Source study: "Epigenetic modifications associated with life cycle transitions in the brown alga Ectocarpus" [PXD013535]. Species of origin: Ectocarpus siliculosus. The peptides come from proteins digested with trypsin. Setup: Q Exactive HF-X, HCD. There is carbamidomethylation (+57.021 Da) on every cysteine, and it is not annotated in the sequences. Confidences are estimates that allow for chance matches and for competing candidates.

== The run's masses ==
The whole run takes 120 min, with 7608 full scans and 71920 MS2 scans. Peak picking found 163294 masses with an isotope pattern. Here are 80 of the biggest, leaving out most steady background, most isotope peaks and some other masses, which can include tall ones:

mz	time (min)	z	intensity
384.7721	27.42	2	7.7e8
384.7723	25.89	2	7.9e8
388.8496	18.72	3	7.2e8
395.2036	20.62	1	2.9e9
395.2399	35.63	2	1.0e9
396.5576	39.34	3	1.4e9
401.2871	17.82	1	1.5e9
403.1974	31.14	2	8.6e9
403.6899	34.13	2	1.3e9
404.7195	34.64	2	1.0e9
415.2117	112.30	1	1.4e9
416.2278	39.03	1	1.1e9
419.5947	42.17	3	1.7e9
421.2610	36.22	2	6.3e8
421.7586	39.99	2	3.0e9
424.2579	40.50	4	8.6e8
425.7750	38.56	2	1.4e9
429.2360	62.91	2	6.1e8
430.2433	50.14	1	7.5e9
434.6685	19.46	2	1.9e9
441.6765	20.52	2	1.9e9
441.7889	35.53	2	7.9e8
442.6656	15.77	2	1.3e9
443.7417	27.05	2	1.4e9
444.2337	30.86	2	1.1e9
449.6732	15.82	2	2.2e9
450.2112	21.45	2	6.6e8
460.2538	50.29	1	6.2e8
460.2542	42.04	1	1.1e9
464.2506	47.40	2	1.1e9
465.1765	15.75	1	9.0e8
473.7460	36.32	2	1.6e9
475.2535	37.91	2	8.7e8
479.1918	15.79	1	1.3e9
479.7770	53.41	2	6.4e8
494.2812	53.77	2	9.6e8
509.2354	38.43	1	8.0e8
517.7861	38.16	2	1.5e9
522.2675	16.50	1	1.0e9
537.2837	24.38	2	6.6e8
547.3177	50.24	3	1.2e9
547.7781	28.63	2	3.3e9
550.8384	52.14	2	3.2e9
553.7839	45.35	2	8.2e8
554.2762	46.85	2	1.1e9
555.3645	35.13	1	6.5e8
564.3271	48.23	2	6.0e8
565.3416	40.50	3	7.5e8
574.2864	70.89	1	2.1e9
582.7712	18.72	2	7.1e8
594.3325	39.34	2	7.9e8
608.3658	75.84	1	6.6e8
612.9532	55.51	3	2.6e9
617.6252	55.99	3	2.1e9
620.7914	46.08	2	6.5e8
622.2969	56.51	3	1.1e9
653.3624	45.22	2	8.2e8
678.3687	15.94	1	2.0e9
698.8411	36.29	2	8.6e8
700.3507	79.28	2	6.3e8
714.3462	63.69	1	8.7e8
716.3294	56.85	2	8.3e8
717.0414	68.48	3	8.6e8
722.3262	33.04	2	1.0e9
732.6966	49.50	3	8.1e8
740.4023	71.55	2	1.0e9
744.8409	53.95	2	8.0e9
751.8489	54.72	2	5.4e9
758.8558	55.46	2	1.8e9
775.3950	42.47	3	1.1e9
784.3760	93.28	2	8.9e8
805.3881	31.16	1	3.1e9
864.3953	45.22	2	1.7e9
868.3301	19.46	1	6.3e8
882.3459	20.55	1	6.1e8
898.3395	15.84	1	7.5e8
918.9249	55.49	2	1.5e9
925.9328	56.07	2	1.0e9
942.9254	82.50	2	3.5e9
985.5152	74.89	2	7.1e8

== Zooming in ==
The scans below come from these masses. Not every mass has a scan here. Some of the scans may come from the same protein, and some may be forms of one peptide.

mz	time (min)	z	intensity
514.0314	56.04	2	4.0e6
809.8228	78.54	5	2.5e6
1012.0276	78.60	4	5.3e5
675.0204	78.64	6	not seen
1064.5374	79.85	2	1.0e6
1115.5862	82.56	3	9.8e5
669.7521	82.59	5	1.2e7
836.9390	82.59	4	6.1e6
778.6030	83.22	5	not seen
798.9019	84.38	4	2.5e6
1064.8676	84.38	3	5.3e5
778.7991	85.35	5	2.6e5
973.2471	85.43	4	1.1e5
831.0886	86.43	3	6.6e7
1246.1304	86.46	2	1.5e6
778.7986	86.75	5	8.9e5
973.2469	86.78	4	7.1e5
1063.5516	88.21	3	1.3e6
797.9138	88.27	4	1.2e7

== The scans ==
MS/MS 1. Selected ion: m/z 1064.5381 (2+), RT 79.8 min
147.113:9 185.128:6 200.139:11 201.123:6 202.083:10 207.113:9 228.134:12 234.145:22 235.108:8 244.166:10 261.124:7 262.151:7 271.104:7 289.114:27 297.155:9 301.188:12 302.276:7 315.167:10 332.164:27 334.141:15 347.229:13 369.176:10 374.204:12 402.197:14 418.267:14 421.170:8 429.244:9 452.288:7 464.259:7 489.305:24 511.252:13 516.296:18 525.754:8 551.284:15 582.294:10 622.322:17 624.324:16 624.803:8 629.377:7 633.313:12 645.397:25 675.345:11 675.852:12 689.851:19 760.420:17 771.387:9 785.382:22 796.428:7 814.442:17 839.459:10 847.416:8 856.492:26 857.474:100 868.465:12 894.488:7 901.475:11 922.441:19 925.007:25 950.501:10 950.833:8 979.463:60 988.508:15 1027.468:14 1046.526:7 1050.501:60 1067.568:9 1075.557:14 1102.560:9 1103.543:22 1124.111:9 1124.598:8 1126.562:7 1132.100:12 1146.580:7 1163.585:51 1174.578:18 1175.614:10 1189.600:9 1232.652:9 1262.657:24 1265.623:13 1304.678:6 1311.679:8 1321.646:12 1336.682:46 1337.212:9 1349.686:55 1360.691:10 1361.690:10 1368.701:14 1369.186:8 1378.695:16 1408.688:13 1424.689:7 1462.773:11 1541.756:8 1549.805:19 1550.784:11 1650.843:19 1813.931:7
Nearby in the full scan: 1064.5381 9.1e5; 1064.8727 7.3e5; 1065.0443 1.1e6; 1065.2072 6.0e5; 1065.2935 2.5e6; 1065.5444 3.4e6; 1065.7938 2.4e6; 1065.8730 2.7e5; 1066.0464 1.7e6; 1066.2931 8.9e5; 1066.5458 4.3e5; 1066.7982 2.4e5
Matched peaks: y1 (147.11) | b2 (202.08) | y2 (244.17) | b3-H2O (297.16) | y3 (301.19) | b3 (315.17) | y10^2 (525.75) | y5 (551.28) | y11^2 (582.29) | y6 (622.32) | y13^2 (675.35) | y13^2 isotope (675.85) | y7 (785.38) | y8 (922.44) | y9 (979.46) | y10 (1050.50) | y11 (1163.59) | b12-NH3 (1189.60) | y12 (1262.66) | y13 (1349.69) | y14 (1462.77) | y15 (1549.81) | y16 (1650.84) | y17 (1813.93)
Best candidate: SNLYTSISVLAGHYASYGPK
ID confidence: 0.99
Not ruled out: -

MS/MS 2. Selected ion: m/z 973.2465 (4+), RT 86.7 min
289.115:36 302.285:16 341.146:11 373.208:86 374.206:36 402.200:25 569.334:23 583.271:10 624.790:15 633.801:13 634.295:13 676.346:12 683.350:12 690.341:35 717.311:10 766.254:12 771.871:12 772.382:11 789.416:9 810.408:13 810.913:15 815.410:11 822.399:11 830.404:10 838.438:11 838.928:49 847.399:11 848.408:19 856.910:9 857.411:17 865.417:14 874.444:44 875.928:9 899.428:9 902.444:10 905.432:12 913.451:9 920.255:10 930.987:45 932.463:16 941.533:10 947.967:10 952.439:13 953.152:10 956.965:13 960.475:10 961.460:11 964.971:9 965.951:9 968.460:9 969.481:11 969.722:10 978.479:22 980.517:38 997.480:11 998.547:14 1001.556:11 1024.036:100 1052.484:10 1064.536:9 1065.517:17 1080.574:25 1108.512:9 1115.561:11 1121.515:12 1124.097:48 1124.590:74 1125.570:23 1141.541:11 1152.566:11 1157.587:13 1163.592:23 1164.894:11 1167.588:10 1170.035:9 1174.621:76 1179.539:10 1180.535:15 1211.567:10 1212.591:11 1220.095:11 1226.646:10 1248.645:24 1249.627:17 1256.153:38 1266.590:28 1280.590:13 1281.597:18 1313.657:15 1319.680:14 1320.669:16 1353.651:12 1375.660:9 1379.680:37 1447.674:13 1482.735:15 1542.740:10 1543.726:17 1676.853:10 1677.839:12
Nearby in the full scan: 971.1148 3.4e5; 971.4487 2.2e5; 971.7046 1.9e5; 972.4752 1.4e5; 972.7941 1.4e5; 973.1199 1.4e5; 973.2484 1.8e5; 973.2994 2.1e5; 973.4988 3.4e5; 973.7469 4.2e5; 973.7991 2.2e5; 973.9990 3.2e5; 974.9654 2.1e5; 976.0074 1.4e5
Matched peaks: b3 (289.12) | y3 (373.21) | a4 (374.21) | b4 (402.20) | y5 (569.33) | b12-H2O^2 (624.79) | b12^2 (633.80) | b13^2 (690.34) | b14^2 (771.87) | y14^2 (810.41) | y14^2 isotope (810.91) | b8 (815.41) | b15^2 (822.40) | y15-NH3^2 (830.40) | y15^2 (838.93) | b16-H2O^2 (856.91) | b16-NH3^2 (857.41) | y16^2 (874.44) | b9 (902.44) | b17-H2O^2 (913.45) | y17^2 (930.99) | y8 (941.53) | b18-H2O^2 (956.97) | y18^2 (980.52) | y9 (998.55) | y19^2 (1024.04) | b10 (1065.52) | y20^2 (1080.57) | y21-NH3^2 (1115.56) | y21^2 (1124.10) | y21^2 isotope (1124.59) | b11 (1152.57) | y32^3 (1163.59) | y22^2 (1174.62) | y11 (1248.65) | y23^2 (1256.15) | b12 (1266.59) | y12 (1319.68) | b13 (1379.68) | y13 (1482.74) | b14 (1542.74) | y15 (1676.85)
Best candidate: SSNIN[+0.9840]GKLSYSNLYTSISVLAGHYASYGPKFPVPEK
ID confidence: 0.90
Not ruled out: -

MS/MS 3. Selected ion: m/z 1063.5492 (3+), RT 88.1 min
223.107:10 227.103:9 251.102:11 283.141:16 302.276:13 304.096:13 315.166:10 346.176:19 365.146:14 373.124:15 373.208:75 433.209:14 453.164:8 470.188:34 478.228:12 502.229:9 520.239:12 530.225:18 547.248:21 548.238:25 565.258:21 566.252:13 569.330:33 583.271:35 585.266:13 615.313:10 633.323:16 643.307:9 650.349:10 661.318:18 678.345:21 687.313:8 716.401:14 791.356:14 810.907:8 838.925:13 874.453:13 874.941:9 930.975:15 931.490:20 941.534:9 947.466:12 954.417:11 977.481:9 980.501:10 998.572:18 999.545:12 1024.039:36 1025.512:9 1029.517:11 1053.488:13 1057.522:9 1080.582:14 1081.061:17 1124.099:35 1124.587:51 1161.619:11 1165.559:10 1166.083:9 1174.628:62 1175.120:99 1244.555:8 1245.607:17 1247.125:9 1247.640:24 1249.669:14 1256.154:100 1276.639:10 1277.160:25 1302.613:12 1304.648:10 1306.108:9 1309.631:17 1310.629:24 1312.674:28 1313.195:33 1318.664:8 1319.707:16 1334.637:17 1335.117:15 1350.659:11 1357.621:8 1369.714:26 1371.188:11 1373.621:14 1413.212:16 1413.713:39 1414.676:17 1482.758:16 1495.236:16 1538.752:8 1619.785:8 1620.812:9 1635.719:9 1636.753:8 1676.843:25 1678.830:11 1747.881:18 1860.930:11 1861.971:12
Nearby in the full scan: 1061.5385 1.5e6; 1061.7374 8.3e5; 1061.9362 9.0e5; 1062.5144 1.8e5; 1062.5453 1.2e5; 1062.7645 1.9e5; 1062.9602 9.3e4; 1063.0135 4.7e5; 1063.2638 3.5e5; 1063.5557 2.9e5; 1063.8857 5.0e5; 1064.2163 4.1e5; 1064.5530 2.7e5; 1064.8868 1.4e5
Against scan 2, this peptide measures about 701.33 Da lighter. Shared peaks include that scan's y16^2, y17^2, y18^2, y19^2, y20^2, y21^2, y22^2 and y23^2. Shifted by that mass: scan 2's b12 to 565.26 (b5 here), b13 to 678.35 (b6 here).
Matched peaks: internal SY-CO (223.11) | internal PE (227.10) | internal SY (251.10) | internal SNL (315.17) | b3-H2O (346.18) | internal YSN (365.15) | y3 (373.21) | b4-H2O (433.21) | internal YSNL (478.23) | b5-H2O (547.25) | b5-NH3 (548.24) | b5 (565.26) | y5 (569.33) | a6 (650.35) | b6-NH3 (661.32) | b6 (678.35) | y6 (716.40) | y15^2 (838.93) | y16^2 (874.45) | y17^2 (930.98) | y8 (941.53) | y18^2 (980.50) | y9 (998.57) | y19^2 (1024.04) | y20^2 (1080.58) | y21^2 (1124.10) | y10 (1161.62) | y22-NH3^2 (1166.08) | y22^2 (1174.63) | y22^2 isotope (1175.12) | y23-H2O^2 (1247.13) | y23-NH3^2 (1247.64) | y23^2 (1256.15) | y24^2 (1312.67) | y12 (1319.71) | b25-NH3^2 (1350.66) | y25^2 (1369.71) | y26^2 (1413.21) | y26^2 isotope (1413.71) | y13 (1482.76) | y15 (1676.84) | y16 (1747.88) | y17 (1860.93)
Best candidate: LSYSNLYTSISVLAGHYASYGPKFPVPEK
ID confidence: 0.99
Not ruled out: -

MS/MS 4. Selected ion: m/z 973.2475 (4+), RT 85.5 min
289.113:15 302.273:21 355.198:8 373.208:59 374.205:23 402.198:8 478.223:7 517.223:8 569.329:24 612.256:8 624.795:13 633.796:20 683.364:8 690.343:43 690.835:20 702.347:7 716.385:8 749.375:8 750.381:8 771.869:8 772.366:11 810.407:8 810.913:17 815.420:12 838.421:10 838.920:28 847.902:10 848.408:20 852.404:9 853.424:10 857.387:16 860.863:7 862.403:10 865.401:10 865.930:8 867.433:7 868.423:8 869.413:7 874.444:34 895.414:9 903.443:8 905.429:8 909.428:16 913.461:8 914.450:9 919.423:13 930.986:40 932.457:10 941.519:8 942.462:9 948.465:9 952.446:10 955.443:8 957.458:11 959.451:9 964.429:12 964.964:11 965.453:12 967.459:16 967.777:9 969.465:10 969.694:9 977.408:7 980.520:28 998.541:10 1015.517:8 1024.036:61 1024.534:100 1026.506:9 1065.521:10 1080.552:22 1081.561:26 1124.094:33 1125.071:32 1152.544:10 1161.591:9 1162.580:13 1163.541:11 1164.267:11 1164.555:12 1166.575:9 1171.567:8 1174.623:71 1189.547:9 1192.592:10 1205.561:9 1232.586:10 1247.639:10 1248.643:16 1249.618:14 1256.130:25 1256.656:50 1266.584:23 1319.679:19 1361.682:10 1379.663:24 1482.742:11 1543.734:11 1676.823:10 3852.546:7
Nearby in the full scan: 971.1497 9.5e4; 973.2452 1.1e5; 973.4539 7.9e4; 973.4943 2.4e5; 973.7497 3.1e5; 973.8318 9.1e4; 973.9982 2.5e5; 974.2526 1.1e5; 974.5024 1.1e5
Same precursor as scan 2. Shared peaks include scan 2's y15^2, y16^2, y17^2, y18^2, y19^2, y21^2, y22^2 and y23^2.
Matched peaks: b3 (289.11) | y3-H2O (355.20) | y3 (373.21) | b4 (402.20) | b5 (517.22) | y5 (569.33) | b12-H2O^2 (624.80) | b12^2 (633.80) | b13^2 (690.34) | b7 (702.35) | y6 (716.39) | b14^2 (771.87) | b14^2 isotope (772.37) | y14^2 (810.41) | b8 (815.42) | y15^2 (838.92) | b16-NH3^2 (857.39) | b16^2 (865.93) | y16^2 (874.44) | y25^3 (913.46) | y17^2 (930.99) | b18-NH3^2 (957.46) | y18^2 (980.52) | b19^2 (1015.52) | y19^2 (1024.04) | y19^2 isotope (1024.53) | b10 (1065.52) | y21^2 (1124.09) | b11 (1152.54) | y22^2 (1174.62) | y23-NH3^2 (1247.64) | y11 (1248.64) | y23^2 (1256.13) | b12 (1266.58) | y12 (1319.68) | b13-H2O (1361.68) | b13 (1379.66) | y13 (1482.74) | y15 (1676.82)
Best candidate: SSNIN[+0.9840]GKLSYSNLYTSISVLAGHYASYGPKFPVPEK
ID confidence: 0.98
Not ruled out: -

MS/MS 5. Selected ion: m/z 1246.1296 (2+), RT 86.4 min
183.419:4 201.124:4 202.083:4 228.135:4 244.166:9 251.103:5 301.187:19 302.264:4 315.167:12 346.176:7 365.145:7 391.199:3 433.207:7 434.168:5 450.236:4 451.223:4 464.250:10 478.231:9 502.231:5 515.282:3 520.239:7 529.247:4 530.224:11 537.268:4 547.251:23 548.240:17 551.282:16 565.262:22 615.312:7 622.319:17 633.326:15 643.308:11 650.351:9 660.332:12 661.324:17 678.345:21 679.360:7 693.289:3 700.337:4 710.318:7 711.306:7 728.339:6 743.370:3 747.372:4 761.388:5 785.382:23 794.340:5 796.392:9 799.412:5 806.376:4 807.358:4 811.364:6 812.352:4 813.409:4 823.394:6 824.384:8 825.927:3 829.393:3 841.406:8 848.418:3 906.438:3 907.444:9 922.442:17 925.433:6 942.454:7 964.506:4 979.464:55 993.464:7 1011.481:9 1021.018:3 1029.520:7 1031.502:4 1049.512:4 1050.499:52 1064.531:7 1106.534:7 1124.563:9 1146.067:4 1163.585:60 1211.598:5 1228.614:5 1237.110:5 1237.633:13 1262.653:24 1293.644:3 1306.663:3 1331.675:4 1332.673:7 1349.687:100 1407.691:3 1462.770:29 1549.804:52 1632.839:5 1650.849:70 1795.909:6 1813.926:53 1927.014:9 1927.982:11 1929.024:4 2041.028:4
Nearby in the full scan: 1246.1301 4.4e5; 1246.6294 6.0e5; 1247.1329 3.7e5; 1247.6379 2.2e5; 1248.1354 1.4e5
Relative to scan 1, the neutral mass is about 363.18 Da heavier. The peaks in common include scan 1's y10, y11, y12, y13, y14, y15, y16 and y17. Moved by the same mass: scan 1's b2 to 565.26 (b5 here), b3 to 678.35 (b6 here).
Matched peaks: b2 (201.12) | internal SN (202.08) | internal NL (228.14) | y2 (244.17) | internal SY (251.10) | y3 (301.19) | internal SNL (315.17) | b3-H2O (346.18) | internal YSN (365.15) | internal NLY (391.20) | b4-H2O (433.21) | b4 (451.22) | y4 (464.25) | internal YSNL (478.23) | a5 (537.27) | b5-H2O (547.25) | b5-NH3 (548.24) | y5 (551.28) | b5 (565.26) | y6 (622.32) | a6 (650.35) | b6-H2O (660.33) | b6-NH3 (661.32) | b6 (678.35) | y7 (785.38) | a7 (813.41) | b7-H2O (823.39) | b7-NH3 (824.38) | y16^2 (825.93) | b7 (841.41) | y8 (922.44) | b8-NH3 (925.43) | b8 (942.45) | y9 (979.46) | b9-H2O (1011.48) | y19^2 (1021.02) | y10 (1050.50) | y20^2 (1064.53) | y21^2 (1146.07) | y11 (1163.59) | b11-H2O (1211.60) | y12 (1262.65) | y13-H2O (1331.68) | y13-H2O isotope (1332.67) | y13 (1349.69) | y14 (1462.77) | y15 (1549.80) | y16-H2O (1632.84) | y16 (1650.85) | y17-H2O (1795.91) | y17 (1813.93) | y19 (2041.03)
Best candidate: LSYSNLYTSISVLAGHYASYGPK
ID confidence: 0.99
Not ruled out: -

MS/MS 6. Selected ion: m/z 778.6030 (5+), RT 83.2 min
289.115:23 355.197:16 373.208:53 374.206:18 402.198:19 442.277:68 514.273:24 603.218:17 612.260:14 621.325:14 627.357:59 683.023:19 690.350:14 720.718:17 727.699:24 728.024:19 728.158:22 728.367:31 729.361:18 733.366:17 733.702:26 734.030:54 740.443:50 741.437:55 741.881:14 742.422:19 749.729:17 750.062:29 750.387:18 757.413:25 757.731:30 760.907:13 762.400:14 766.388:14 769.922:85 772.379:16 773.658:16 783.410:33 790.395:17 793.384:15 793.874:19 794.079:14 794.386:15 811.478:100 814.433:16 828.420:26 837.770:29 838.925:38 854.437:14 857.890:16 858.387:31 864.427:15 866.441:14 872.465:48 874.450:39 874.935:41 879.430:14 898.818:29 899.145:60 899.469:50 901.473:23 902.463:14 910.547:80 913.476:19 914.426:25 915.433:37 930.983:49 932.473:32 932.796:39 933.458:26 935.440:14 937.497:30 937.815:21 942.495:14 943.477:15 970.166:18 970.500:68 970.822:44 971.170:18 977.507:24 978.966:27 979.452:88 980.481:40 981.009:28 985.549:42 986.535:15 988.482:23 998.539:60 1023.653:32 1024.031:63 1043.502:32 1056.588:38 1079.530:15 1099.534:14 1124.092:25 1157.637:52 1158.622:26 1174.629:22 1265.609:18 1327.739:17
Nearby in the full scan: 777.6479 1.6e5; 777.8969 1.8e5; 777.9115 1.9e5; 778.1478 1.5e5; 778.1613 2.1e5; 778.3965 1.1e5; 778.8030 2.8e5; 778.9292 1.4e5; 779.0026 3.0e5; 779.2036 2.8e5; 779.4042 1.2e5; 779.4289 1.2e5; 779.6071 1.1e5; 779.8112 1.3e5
Compared with scan 2, this peptide measures about 0.98 Da lighter. Recurring here: scan 2's b4, y3, y15^2, y16^2, y17^2, y19^2, y21^2 and y22^2. Shifted by that mass: scan 2's b8 to 814.43, b9 to 901.47, b12 to 1265.61.
Matched peaks: b3 (289.12) | y3-H2O (355.20) | y3 (373.21) | b4 (402.20) | y19^3 (683.02) | y20^3 (720.72) | y13-NH3^2 (733.37) | y13^2 (741.88) | y21^3 (749.73) | y21^3 isotope (750.06) | y22^3 (783.41) | b8 (814.43) | y23^3 (837.77) | y15^2 (838.93) | y16^2 (874.45) | b9 (901.47) | y25^3 (913.48) | y17^2 (930.98) | y26^3 (942.50) | y19^2 (1024.03) | y21^2 (1124.09) | y22^2 (1174.63) | b12 (1265.61)
Best candidate: SSNINGKLSYSNLYTSISVLAGHYASYGPKFPVPEK
ID confidence: 0.90
Not ruled out: -
Likely interfering peptide: AEVDPNKRAGEMTADEIEKLVAIIQNPR/4 at m/z 777.66, with y4 (514.27) | y5 (627.36) | y6 (740.44) | y7 (811.48) | y8 (910.55)

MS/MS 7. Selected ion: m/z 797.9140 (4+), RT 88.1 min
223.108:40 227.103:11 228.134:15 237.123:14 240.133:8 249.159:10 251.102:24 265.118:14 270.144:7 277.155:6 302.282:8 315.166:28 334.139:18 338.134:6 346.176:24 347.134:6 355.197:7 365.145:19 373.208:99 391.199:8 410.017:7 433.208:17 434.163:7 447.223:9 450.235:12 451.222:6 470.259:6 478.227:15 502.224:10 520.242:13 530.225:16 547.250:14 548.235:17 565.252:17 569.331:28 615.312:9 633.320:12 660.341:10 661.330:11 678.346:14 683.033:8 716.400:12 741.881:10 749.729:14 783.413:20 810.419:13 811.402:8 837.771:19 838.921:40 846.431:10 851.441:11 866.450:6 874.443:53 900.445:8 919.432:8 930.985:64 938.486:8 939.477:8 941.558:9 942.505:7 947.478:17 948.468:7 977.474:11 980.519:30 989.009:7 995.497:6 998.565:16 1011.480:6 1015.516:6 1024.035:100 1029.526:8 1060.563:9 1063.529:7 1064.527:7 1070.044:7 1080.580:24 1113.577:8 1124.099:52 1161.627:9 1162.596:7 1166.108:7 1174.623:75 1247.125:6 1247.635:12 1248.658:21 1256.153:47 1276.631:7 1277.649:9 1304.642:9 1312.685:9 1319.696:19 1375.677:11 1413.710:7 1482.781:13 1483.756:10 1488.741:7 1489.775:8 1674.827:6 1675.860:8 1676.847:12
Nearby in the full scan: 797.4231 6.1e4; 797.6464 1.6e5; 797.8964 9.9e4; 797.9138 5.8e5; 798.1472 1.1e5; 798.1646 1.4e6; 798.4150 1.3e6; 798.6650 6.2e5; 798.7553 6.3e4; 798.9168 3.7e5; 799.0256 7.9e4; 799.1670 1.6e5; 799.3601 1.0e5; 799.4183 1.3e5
Same neutral mass as scan 3, at another charge and at about the same time. Shared peaks include scan 3's y17^2, y18^2, y19^2, y20^2, y21^2, y22^2, y23^2 and y24^2.
Matched peaks: internal SY-CO (223.11) | internal PE (227.10) | internal NL (228.13) | internal YT-CO (237.12) | internal LY-CO (249.16) | internal SY (251.10) | internal YT (265.12) | internal LY (277.16) | internal SNL (315.17) | internal SYS (338.13) | b3-H2O (346.18) | internal YSN-H2O (347.13) | y3-H2O (355.20) | internal YSN (365.15) | y3 (373.21) | internal NLY (391.20) | b4-H2O (433.21) | b4 (451.22) | internal YSNL (478.23) | b5-H2O (547.25) | b5-NH3 (548.24) | b5 (565.25) | y5 (569.33) | y12^2 (660.34) | b6-NH3 (661.33) | b6 (678.35) | y19^3 (683.03) | y6 (716.40) | y13^2 (741.88) | y21^3 (749.73) | y22^3 (783.41) | y14^2 (810.42) | y23^3 (837.77) | y15^2 (838.92) | y16^2 (874.44) | y17^2 (930.99) | b26^3 (939.48) | y8 (941.56) | y26^3 (942.51) | y18^2 (980.52) | y9 (998.57) | b9-H2O (1011.48) | y19-NH3^2 (1015.52) | y19^2 (1024.04) | y20^2 (1080.58) | y21^2 (1124.10) | y10 (1161.63) | y22-NH3^2 (1166.11) | y22^2 (1174.62) | y23-H2O^2 (1247.13) | y23-NH3^2 (1247.64) | y11 (1248.66) | y23^2 (1256.15) | y24^2 (1312.69) | y12 (1319.70) | y13 (1482.78) | y15 (1676.85)
Best candidate: LSYSNLYTSISVLAGHYASYGPKFPVPEK
ID confidence: 0.99
Not ruled out: -

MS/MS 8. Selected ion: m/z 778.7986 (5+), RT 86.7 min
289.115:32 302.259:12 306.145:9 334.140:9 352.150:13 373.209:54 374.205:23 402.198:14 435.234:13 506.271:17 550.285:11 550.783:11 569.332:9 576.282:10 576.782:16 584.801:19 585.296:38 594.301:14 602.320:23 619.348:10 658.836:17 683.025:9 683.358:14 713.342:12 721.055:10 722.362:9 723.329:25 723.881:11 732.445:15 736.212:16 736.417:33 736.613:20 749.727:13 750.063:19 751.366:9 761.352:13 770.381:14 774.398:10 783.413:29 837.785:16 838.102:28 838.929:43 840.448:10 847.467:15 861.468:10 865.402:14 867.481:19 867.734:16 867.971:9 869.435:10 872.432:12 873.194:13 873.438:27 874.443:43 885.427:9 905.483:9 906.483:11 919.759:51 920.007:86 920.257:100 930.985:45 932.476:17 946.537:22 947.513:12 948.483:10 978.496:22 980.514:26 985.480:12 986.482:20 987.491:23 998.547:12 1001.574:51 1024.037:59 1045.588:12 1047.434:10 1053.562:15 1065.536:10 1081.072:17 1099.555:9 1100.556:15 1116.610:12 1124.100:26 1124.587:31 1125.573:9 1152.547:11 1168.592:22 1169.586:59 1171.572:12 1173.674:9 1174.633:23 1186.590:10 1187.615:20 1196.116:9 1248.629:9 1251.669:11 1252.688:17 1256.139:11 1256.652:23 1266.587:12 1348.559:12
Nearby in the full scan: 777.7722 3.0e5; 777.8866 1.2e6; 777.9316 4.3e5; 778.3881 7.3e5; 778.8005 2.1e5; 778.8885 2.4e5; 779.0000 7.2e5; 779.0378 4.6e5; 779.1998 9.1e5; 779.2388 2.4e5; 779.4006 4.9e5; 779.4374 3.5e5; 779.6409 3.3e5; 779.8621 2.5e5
The same neutral mass as scan 2, in a different charge state and at about the same time. Recurring here: scan 2's y15^2, y16^2, y17^2, y18^2, y19^2, y21^2, y22^2 and y23^2.
Matched peaks: b3 (289.12) | internal YTS-H2O (334.14) | internal YTS (352.15) | y3 (373.21) | a4 (374.21) | b4 (402.20) | y5 (569.33) | b11^2 (576.78) | y19^3 (683.03) | y19^3 isotope (683.36) | y21^3 (749.73) | y21^3 isotope (750.06) | y22^3 (783.41) | y23^3 (837.79) | y15^2 (838.93) | y16^2 (874.44) | b9-NH3 (885.43) | y17^2 (930.99) | y18^2 (980.51) | y9 (998.55) | y19^2 (1024.04) | b10 (1065.54) | y21^2 (1124.10) | b11 (1152.55) | y22^2 (1174.63) | b23-NH3^2 (1196.12) | b35^3 (1248.63) | y23^2 (1256.14) | y23^2 isotope (1256.65) | b12 (1266.59)
Best candidate: SSNIN[+0.9840]GKLSYSNLYTSISVLAGHYASYGPKFPVPEK
ID confidence: 0.80
Not ruled out: none of these - 0.20

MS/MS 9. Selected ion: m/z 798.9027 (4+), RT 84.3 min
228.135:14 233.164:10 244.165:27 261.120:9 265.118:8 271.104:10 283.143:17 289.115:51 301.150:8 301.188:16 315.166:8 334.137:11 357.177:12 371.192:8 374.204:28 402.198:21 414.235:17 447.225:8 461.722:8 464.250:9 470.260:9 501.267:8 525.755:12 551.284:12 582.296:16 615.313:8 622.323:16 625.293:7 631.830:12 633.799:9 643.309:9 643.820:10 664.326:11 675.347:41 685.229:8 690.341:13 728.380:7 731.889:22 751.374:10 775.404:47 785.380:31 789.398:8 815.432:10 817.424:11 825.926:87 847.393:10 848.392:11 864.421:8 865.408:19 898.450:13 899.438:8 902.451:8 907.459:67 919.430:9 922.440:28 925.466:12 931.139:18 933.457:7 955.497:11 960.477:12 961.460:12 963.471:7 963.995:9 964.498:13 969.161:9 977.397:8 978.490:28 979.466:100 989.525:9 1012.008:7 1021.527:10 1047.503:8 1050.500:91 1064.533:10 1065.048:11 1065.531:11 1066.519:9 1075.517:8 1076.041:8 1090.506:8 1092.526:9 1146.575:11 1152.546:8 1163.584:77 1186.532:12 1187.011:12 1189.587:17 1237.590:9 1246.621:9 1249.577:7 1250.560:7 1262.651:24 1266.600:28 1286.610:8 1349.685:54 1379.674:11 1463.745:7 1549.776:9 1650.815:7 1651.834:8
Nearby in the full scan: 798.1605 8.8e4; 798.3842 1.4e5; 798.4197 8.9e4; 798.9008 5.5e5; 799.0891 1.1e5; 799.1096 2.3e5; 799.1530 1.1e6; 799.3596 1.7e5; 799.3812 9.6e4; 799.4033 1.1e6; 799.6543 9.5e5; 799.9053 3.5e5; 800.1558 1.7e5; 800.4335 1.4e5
Against scan 2, this peptide measures about 697.38 Da lighter. Shared peaks include scan 2's b4, b9, b10, b11, b12, b12^2, b13 and b13^2. Shifted by that mass, divided by the ion's charge: that scan's y8 to 244.17 (y2 here), y14^2 to 461.72 (y8^2 here), y15 to 979.47 (y9 here), y16^2 to 525.76 (y10^2 here), y17^2 to 582.30 (y11^2 here).
Matched peaks: internal NI (228.14) | y2 (244.17) | a3 (261.12) | internal YT (265.12) | b3-H2O (271.10) | b3 (289.12) | internal N[+0.9840]GK (301.15) | y3 (301.19) | internal SNI (315.17) | a4 (374.20) | b4 (402.20) | internal IN[+0.9840]GK (414.24) | y4-NH3 (447.23) | y8^2 (461.72) | y4 (464.25) | y10^2 (525.76) | y5 (551.28) | y11^2 (582.30) | y6 (622.32) | b12-NH3^2 (625.29) | y12^2 (631.83) | b12^2 (633.80) | y13^2 (675.35) | b13^2 (690.34) | y14^2 (731.89) | y15^2 (775.40) | y7 (785.38) | b8 (815.43) | y16-NH3^2 (817.42) | y16^2 (825.93) | y17-H2O^2 (898.45) | b9 (902.45) | y17^2 (907.46) | y8 (922.44) | y26^3 (931.14) | y18-NH3^2 (955.50) | y9-H2O (961.46) | y18^2 (964.00) | y18^2 isotope (964.50) | y9 (979.47) | y19-H2O^2 (1012.01) | b10-H2O (1047.50) | y10 (1050.50) | y20^2 (1064.53) | b10 (1065.53) | b11 (1152.55) | y11 (1163.58) | y22^2 (1189.59) | b12-NH3 (1249.58) | y12 (1262.65) | b12 (1266.60) | y13 (1349.69) | b13 (1379.67)
Best candidate: SSNIN[+0.9840]GKLSYSNLYTSISVLAGHYASYGPK
ID confidence: 0.90
Not ruled out: -

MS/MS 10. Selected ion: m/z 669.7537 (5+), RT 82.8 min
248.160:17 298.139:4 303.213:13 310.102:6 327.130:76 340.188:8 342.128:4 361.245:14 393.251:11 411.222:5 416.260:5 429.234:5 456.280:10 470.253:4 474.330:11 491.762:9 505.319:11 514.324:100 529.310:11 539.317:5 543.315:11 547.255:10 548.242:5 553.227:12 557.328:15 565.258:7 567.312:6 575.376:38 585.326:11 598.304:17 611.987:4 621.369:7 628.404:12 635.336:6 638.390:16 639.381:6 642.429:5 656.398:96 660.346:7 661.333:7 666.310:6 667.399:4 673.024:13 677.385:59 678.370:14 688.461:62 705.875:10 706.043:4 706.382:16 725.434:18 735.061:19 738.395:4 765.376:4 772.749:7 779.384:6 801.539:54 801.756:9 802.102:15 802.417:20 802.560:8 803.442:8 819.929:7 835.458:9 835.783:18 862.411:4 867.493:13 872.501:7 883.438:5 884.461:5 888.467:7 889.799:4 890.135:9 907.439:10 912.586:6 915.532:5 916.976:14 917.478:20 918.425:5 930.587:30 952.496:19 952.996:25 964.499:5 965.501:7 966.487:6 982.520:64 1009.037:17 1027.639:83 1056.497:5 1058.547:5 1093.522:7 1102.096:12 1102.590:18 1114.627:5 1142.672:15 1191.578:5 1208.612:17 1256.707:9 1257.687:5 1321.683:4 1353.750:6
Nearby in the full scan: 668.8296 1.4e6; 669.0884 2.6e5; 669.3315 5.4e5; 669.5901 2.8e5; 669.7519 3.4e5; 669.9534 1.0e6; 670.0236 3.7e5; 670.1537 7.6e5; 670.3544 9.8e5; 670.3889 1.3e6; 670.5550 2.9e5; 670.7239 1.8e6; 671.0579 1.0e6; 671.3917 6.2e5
Against scan 7, the neutral mass is about 156.11 Da heavier. Shared peaks include that scan's b5. Moved by the same mass, divided by the ion's charge: scan 7's y3 to 529.31 (y4 here), y5 to 725.43 (y6 here), y6 to 872.50 (y7 here), y12^2 to 738.40 (y13^2 here), y13^2 to 819.93 (y14^2 here).
Matched peaks: y2 (303.21) | y4 (529.31) | b5-H2O (547.26) | b5-NH3 (548.24) | b5 (565.26) | y17^3 (635.34) | b6-H2O (660.35) | y18^3 (673.02) | y19^3 (706.04) | y6 (725.43) | y20^3 (735.06) | y13^2 (738.40) | y21^3 (772.75) | y22^3 (801.76) | y14^2 (819.93) | y23^3 (835.46) | y7 (872.50) | y15^2 (888.47) | y24^3 (889.80) | y24^3 isotope (890.14) | y16^2 (916.98) | y16^2 isotope (917.48) | y17^2 (952.50) | y17^2 isotope (953.00) | y26^3 (965.50) | y18^2 (1009.04) | y20^2 (1102.10) | y20^2 isotope (1102.59)
Best candidate: LSYSNLYTSISVLAGHYASYGPKFPVPEKR
ID confidence: 0.99
Not ruled out: -
Likely interfering peptide: VKLDSIPNDPELLTILTK/3 at m/z 670.39, with y2 (248.16) | y3 (361.25) | b4 (456.28) | y4 (474.33) | b5 (543.32) | y5 (575.38) | b6 (656.40) | y6 (688.46) | b8 (867.49) | y8 (930.59) | b9 (982.52) | y9 (1027.64) | y10 (1142.67) | b11 (1208.61) | y11 (1256.71)

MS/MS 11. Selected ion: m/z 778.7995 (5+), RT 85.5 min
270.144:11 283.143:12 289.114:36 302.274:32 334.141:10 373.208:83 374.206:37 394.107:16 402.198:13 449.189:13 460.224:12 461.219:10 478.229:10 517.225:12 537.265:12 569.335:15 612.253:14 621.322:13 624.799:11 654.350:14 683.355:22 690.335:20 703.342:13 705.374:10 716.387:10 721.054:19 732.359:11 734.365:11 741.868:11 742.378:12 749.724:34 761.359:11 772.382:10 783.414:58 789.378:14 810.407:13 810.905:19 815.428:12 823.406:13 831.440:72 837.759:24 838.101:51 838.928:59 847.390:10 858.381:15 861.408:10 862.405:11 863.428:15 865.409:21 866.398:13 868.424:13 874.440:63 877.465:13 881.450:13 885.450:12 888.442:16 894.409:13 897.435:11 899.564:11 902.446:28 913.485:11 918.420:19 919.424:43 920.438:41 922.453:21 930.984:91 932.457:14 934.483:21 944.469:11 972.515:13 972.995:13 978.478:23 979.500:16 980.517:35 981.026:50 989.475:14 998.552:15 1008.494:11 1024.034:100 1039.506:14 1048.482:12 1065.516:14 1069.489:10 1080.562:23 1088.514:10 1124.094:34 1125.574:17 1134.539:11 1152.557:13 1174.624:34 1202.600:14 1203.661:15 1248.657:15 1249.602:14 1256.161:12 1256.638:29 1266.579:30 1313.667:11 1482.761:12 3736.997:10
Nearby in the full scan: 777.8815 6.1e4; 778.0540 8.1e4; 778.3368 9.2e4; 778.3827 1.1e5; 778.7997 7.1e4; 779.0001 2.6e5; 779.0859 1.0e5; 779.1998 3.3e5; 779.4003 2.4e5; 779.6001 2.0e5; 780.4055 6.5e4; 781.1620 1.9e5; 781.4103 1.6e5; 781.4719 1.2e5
The same neutral mass as scan 4, at another charge and at about the same time. The peaks in common include scan 4's y14^2, y15^2, y16^2, y17^2, y18^2, y19^2, y21^2 and y22^2.
Matched peaks: b3 (289.11) | y3 (373.21) | a4 (374.21) | b4 (402.20) | internal YSNL (478.23) | b5 (517.23) | y5 (569.34) | b12-H2O^2 (624.80) | b13^2 (690.34) | y6 (716.39) | y21^3 (749.72) | y22^3 (783.41) | y14^2 (810.41) | y14^2 isotope (810.91) | b8 (815.43) | y23^3 (837.76) | y23^3 isotope (838.10) | y15^2 (838.93) | y16^2 (874.44) | b25^3 (881.45) | b9 (902.45) | y25^3 (913.49) | b17^2 (922.45) | y17^2 (930.98) | y18^2 (980.52) | y18^2 isotope (981.03) | y9 (998.55) | y19^2 (1024.03) | b10-NH3 (1048.48) | b10 (1065.52) | y20^2 (1080.56) | y21^2 (1124.09) | b11-H2O (1134.54) | b11 (1152.56) | y22^2 (1174.62) | y11 (1248.66) | y23^2 (1256.16) | b12 (1266.58) | y13 (1482.76)
Best candidate: SSNIN[+0.9840]GKLSYSNLYTSISVLAGHYASYGPKFPVPEK
ID confidence: 0.98
Not ruled out: -

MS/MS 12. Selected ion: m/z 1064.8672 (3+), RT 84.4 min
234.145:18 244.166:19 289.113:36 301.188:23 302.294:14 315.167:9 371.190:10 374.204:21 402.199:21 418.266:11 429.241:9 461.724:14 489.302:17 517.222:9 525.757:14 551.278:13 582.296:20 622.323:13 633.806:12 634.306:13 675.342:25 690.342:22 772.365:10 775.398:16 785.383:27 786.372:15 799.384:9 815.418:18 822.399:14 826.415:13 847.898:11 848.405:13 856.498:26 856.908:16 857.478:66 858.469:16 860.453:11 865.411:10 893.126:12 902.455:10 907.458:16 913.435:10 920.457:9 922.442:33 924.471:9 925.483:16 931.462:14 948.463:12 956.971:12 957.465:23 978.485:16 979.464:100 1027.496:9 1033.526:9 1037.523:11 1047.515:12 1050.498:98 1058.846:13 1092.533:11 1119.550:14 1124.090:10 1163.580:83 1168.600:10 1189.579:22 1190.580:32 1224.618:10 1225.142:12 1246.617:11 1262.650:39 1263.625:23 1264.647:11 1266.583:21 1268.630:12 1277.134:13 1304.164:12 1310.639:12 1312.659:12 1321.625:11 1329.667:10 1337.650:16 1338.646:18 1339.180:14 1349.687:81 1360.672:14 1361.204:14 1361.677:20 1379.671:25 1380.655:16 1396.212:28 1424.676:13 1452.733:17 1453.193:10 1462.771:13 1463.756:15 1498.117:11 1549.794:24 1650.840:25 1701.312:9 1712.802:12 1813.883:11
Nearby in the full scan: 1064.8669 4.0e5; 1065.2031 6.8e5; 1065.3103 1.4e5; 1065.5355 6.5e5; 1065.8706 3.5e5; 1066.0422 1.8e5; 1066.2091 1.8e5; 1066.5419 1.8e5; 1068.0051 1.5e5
The same neutral mass as scan 9, at another charge and at about the same time. The peaks in common include that scan's y11, y11^2, y12, y13, y13^2, y15^2, y17^2 and y22^2.
Matched peaks: y2 (244.17) | b3 (289.11) | y3 (301.19) | internal SNI (315.17) | a4 (374.20) | b4 (402.20) | y8^2 (461.72) | b5 (517.22) | y10^2 (525.76) | y5 (551.28) | y11^2 (582.30) | y6 (622.32) | b12^2 (633.81) | b12^2 isotope (634.31) | y13^2 (675.34) | b13^2 (690.34) | y15^2 (775.40) | y7 (785.38) | b8 (815.42) | b15^2 (822.40) | b16-H2O^2 (856.91) | b9 (902.46) | y17^2 (907.46) | b17-H2O^2 (913.44) | y8 (922.44) | b18-H2O^2 (956.97) | b18-NH3^2 (957.47) | y9 (979.46) | b10-H2O (1047.52) | y10 (1050.50) | prec-H2O^3 (1058.85) | y11 (1163.58) | y22^2 (1189.58) | y12 (1262.65) | b12 (1266.58) | b24-H2O^2 (1277.13) | b25-H2O^2 (1312.66) | y25-H2O^2 (1329.67) | y13 (1349.69) | b13-H2O (1361.68) | b13 (1379.67) | y26^2 (1396.21) | y27^2 (1452.73) | y14 (1462.77) | y15 (1549.79) | y16 (1650.84) | b16-H2O (1712.80) | y17 (1813.88)
Best candidate: SSNIN[+0.9840]GKLSYSNLYTSISVLAGHYASYGPK
ID confidence: 0.90
Not ruled out: -

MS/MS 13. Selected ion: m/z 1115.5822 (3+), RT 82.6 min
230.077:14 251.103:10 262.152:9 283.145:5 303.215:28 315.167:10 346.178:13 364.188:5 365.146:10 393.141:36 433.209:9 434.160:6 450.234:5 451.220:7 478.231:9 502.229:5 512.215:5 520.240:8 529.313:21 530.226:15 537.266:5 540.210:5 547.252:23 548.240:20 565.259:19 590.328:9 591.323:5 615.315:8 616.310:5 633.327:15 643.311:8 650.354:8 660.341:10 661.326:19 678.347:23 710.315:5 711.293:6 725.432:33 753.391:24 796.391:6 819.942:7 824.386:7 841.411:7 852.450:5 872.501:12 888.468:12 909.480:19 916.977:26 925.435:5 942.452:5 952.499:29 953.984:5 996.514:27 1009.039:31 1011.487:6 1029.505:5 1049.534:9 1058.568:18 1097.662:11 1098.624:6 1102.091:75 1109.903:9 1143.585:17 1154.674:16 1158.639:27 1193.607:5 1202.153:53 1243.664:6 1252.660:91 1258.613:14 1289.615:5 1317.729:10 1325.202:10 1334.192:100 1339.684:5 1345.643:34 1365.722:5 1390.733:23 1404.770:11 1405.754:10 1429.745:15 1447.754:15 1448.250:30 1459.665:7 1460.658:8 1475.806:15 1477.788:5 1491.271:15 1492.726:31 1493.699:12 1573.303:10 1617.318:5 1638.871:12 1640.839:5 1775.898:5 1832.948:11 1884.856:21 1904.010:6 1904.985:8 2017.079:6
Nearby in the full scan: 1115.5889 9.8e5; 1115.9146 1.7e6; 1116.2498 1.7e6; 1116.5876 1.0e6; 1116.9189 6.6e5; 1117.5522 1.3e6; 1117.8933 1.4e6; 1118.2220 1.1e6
Same neutral mass as scan 10, in a different charge state and at about the same time. Recurring here: scan 10's y6, y7, y14^2, y15^2, y16^2, y17^2, y18^2 and y20^2.
Matched peaks: internal SY (251.10) | y2 (303.22) | internal SNL (315.17) | b3-H2O (346.18) | b3 (364.19) | internal YSN (365.15) | b4-H2O (433.21) | b4 (451.22) | internal YSNL (478.23) | y4 (529.31) | a5 (537.27) | b5-H2O (547.25) | b5-NH3 (548.24) | b5 (565.26) | y11-H2O^2 (650.35) | b6-H2O (660.34) | b6-NH3 (661.33) | b6 (678.35) | y6 (725.43) | y14^2 (819.94) | b7-NH3 (824.39) | b7 (841.41) | y7 (872.50) | y15^2 (888.47) | y16^2 (916.98) | b8-NH3 (925.44) | b8 (942.45) | y17^2 (952.50) | y18^2 (1009.04) | b9-H2O (1011.49) | b9 (1029.51) | y19^2 (1058.57) | y9 (1097.66) | y20^2 (1102.09) | prec-NH3^3 (1109.90) | y10 (1154.67) | y21^2 (1158.64) | y22^2 (1202.15) | y23-H2O^2 (1243.66) | y23^2 (1252.66) | y11 (1317.73) | y24-H2O^2 (1325.20) | y24^2 (1334.19) | y25^2 (1390.73) | y12 (1404.77) | y26^2 (1447.75) | b27-H2O^2 (1448.25) | y13 (1475.81) | y27^2 (1491.27) | y14 (1638.87) | y15 (1775.90) | y16 (1832.95) | y17 (1904.01) | y18 (2017.08)
Best candidate: LSYSNLYTSISVLAGHYASYGPKFPVPEKR
ID confidence: 0.99
Not ruled out: -

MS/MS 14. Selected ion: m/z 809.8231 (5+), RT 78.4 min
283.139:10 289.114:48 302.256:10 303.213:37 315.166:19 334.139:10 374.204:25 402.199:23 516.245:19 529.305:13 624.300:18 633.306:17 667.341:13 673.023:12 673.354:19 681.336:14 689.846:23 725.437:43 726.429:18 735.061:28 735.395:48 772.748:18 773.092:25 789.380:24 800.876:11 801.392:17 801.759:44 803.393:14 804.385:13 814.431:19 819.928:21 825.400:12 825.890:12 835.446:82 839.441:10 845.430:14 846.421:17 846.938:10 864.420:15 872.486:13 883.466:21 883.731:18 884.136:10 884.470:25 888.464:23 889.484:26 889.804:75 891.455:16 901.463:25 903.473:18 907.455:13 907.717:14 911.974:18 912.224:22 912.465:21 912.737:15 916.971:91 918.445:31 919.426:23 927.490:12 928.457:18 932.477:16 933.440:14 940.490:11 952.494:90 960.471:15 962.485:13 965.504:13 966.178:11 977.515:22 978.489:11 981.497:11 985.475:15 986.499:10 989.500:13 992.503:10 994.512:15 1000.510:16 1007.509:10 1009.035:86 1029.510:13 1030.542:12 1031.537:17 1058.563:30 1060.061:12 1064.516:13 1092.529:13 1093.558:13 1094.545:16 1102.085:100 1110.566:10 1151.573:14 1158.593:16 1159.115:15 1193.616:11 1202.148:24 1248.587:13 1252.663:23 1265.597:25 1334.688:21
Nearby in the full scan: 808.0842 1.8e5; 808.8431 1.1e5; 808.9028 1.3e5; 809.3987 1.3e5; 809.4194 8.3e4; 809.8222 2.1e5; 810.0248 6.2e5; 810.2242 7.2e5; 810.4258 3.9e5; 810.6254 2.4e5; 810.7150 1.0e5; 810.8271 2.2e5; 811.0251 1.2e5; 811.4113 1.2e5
Compared with scan 6, this peptide measures about 156.10 Da heavier. The peaks in common include that scan's b3, b4, b8, b9 and b12. Shifted by that mass, divided by the ion's charge: scan 6's y3 to 529.31 (y4 here), y13^2 to 819.93 (y14^2 here), y15^2 to 916.97 (y16^2 here), y16^2 to 952.49 (y17^2 here), y17^2 to 1009.04 (y18^2 here).
Matched peaks: b3 (289.11) | y2 (303.21) | internal SNI (315.17) | a4 (374.20) | b4 (402.20) | b5 (516.25) | y4 (529.31) | b12-H2O^2 (624.30) | b12^2 (633.31) | y18^3 (673.02) | y18^3 isotope (673.35) | b13-NH3^2 (681.34) | b13^2 (689.85) | y6 (725.44) | y20^3 (735.06) | y20^3 isotope (735.40) | y21^3 (772.75) | y22^3 (801.76) | b8 (814.43) | y14^2 (819.93) | y23^3 (835.45) | y7 (872.49) | b9-H2O (883.47) | y15^2 (888.46) | y24^3 (889.80) | b9 (901.46) | y16^2 (916.97) | y25^3 (927.49) | y17^2 (952.49) | y26^3 (965.50) | y27^3 (994.51) | y18-NH3^2 (1000.51) | y18^2 (1009.04) | y19^2 (1058.56) | b10 (1064.52) | y20-NH3^2 (1093.56) | y20^2 (1102.09) | b11 (1151.57) | y22-NH3^2 (1193.62) | y22^2 (1202.15) | b12-NH3 (1248.59) | y23^2 (1252.66) | b12 (1265.60)
Best candidate: SSNINGKLSYSNLYTSISVLAGHYASYGPKFPVPEKR
ID confidence: 0.99
Not ruled out: -

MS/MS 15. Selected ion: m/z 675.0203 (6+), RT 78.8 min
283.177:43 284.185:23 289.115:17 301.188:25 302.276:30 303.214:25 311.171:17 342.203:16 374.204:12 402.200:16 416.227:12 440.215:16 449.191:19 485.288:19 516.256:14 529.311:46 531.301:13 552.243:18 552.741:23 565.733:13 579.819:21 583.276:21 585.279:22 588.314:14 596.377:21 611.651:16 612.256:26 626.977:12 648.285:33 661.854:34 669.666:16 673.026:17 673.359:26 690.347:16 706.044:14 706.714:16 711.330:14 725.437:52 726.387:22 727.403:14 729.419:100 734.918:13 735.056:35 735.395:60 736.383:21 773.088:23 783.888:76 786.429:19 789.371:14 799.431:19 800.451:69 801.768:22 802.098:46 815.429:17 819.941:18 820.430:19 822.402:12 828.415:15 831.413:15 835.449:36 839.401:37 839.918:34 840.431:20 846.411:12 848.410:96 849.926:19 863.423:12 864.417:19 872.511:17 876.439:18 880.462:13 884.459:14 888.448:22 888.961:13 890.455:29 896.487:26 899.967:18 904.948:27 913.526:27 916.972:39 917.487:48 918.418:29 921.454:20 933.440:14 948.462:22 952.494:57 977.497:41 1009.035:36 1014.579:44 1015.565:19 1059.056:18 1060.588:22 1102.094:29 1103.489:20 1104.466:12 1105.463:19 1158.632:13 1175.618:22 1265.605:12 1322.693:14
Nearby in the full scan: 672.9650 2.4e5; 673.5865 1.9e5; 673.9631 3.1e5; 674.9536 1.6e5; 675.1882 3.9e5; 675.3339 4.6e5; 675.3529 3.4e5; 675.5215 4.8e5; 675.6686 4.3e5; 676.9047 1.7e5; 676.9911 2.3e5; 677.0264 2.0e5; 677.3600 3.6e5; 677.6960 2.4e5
The same neutral mass as scan 14, in a different charge state and at about the same time. Recurring here: scan 14's y16^2, y17^2, y18^2, y18^3, y20^2, y20^3, y22^3 and y23^3.
Matched peaks: internal GPK (283.18) | b3 (289.12) | y2 (303.21) | a4 (374.20) | b4 (402.20) | y4 (529.31) | y16^3 (611.65) | y18^3 (673.03) | y18^3 isotope (673.36) | y19^3 (706.04) | y6 (725.44) | y20^3 (735.06) | y20^3 isotope (735.40) | y22^3 (801.77) | y22^3 isotope (802.10) | y14^2 (819.94) | y23^3 (835.45) | y7 (872.51) | b9-NH3 (884.46) | y15^2 (888.45) | y16^2 (916.97) | y17^2 (952.49) | y18^2 (1009.04) | y20^2 (1102.09) | y21^2 (1158.63) | b12 (1265.61)
Best candidate: SSNINGKLSYSNLYTSISVLAGHYASYGPKFPVPEKR
ID confidence: 0.90
Not ruled out: -

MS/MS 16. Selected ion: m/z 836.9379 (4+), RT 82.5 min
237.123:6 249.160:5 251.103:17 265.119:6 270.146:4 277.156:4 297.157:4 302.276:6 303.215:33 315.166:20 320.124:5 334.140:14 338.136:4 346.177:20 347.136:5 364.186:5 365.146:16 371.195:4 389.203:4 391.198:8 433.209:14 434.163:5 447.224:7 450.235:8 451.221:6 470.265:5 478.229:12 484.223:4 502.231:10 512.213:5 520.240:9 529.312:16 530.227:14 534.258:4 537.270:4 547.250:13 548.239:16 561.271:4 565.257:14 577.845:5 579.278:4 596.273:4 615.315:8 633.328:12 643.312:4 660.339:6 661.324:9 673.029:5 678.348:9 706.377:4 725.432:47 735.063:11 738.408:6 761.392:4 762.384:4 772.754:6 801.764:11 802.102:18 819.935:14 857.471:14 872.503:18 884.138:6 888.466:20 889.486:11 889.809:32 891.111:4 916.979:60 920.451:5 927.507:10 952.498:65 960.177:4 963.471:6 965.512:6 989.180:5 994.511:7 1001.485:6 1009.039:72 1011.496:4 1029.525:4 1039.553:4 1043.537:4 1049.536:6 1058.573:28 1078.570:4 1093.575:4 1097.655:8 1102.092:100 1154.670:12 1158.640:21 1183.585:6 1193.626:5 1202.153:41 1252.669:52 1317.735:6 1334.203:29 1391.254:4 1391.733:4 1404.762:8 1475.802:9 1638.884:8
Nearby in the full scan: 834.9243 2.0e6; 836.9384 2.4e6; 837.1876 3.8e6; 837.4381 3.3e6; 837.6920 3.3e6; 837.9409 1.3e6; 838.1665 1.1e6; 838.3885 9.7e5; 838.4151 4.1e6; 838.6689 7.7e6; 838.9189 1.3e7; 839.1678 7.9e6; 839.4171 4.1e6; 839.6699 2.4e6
Same neutral mass as scan 13, in a different charge state and at about the same time. Recurring here: scan 13's y17^2, y18^2, y19^2, y20^2, y21^2, y22^2, y23^2 and y24^2.
Matched peaks: internal YT-CO (237.12) | internal LY-CO (249.16) | internal SY (251.10) | internal YT (265.12) | internal LY (277.16) | internal SNL-H2O (297.16) | y2 (303.22) | internal SNL (315.17) | internal SYS-H2O (320.12) | internal SYS (338.14) | b3-H2O (346.18) | internal YSN-H2O (347.14) | b3 (364.19) | internal YSN (365.15) | internal TSIS (389.20) | internal NLY (391.20) | b4-H2O (433.21) | b4 (451.22) | internal YSNL (478.23) | y4 (529.31) | a5 (537.27) | b5-H2O (547.25) | b5-NH3 (548.24) | b5 (565.26) | y10^2 (577.85) | b6-H2O (660.34) | b6-NH3 (661.32) | y18^3 (673.03) | b6 (678.35) | y6 (725.43) | y20^3 (735.06) | y13^2 (738.41) | y21^3 (772.75) | y22^3 (801.76) | y22^3 isotope (802.10) | y14^2 (819.94) | y7 (872.50) | y15^2 (888.47) | y24^3 (889.81) | y16^2 (916.98) | y25^3 (927.51) | y17^2 (952.50) | y26^3 (965.51) | y27^3 (994.51) | y18^2 (1009.04) | b9-H2O (1011.50) | y19^2 (1058.57) | y20-NH3^2 (1093.58) | y9 (1097.66) | y20^2 (1102.09) | y10 (1154.67) | y21^2 (1158.64) | y22-NH3^2 (1193.63) | y22^2 (1202.15) | y23^2 (1252.67) | y11 (1317.74) | y24^2 (1334.20) | y12 (1404.76) | y13 (1475.80) | y14 (1638.88)
Best candidate: LSYSNLYTSISVLAGHYASYGPKFPVPEKR
ID confidence: 0.99
Not ruled out: -

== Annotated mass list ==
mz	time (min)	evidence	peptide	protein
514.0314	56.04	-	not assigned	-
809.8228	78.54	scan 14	SSNINGKLSYSNLYTSISVLAGHYASYGPKFPVPEKR	PSB
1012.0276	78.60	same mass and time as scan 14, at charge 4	SSNINGKLSYSNLYTSISVLAGHYASYGPKFPVPEKR	PSB
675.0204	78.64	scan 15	SSNINGKLSYSNLYTSISVLAGHYASYGPKFPVPEKR	PSB
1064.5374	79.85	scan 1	SNLYTSISVLAGHYASYGPK	PSB
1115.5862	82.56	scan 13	LSYSNLYTSISVLAGHYASYGPKFPVPEKR	PSB
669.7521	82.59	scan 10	LSYSNLYTSISVLAGHYASYGPKFPVPEKR	PSB
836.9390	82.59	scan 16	LSYSNLYTSISVLAGHYASYGPKFPVPEKR	PSB
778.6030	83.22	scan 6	SSNINGKLSYSNLYTSISVLAGHYASYGPKFPVPEK	PSB
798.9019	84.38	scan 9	SSNIN[+0.9840]GKLSYSNLYTSISVLAGHYASYGPK	PSB
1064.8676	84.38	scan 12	SSNIN[+0.9840]GKLSYSNLYTSISVLAGHYASYGPK	PSB
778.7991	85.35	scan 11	SSNIN[+0.9840]GKLSYSNLYTSISVLAGHYASYGPKFPVPEK	PSB
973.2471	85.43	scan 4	SSNIN[+0.9840]GKLSYSNLYTSISVLAGHYASYGPKFPVPEK	PSB
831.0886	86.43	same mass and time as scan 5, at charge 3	LSYSNLYTSISVLAGHYASYGPK	PSB
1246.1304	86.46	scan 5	LSYSNLYTSISVLAGHYASYGPK	PSB
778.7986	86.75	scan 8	SSNIN[+0.9840]GKLSYSNLYTSISVLAGHYASYGPKFPVPEK (uncertain)	PSB, if the peptide is right
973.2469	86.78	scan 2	SSNIN[+0.9840]GKLSYSNLYTSISVLAGHYASYGPKFPVPEK	PSB
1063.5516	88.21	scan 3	LSYSNLYTSISVLAGHYASYGPKFPVPEK	PSB
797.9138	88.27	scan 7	LSYSNLYTSISVLAGHYASYGPKFPVPEK	PSB

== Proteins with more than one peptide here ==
- Scans 1, 2, 3, 4, 5, 6, 7, 9, 10, 11, 12, 13, 14, 15 and 16: 7 peptides of Photosystem II 11 kDa protein (PSB, D8LJ72). These scans cover residues 151-187 of its 206 residues. Scan 8 may belong here too.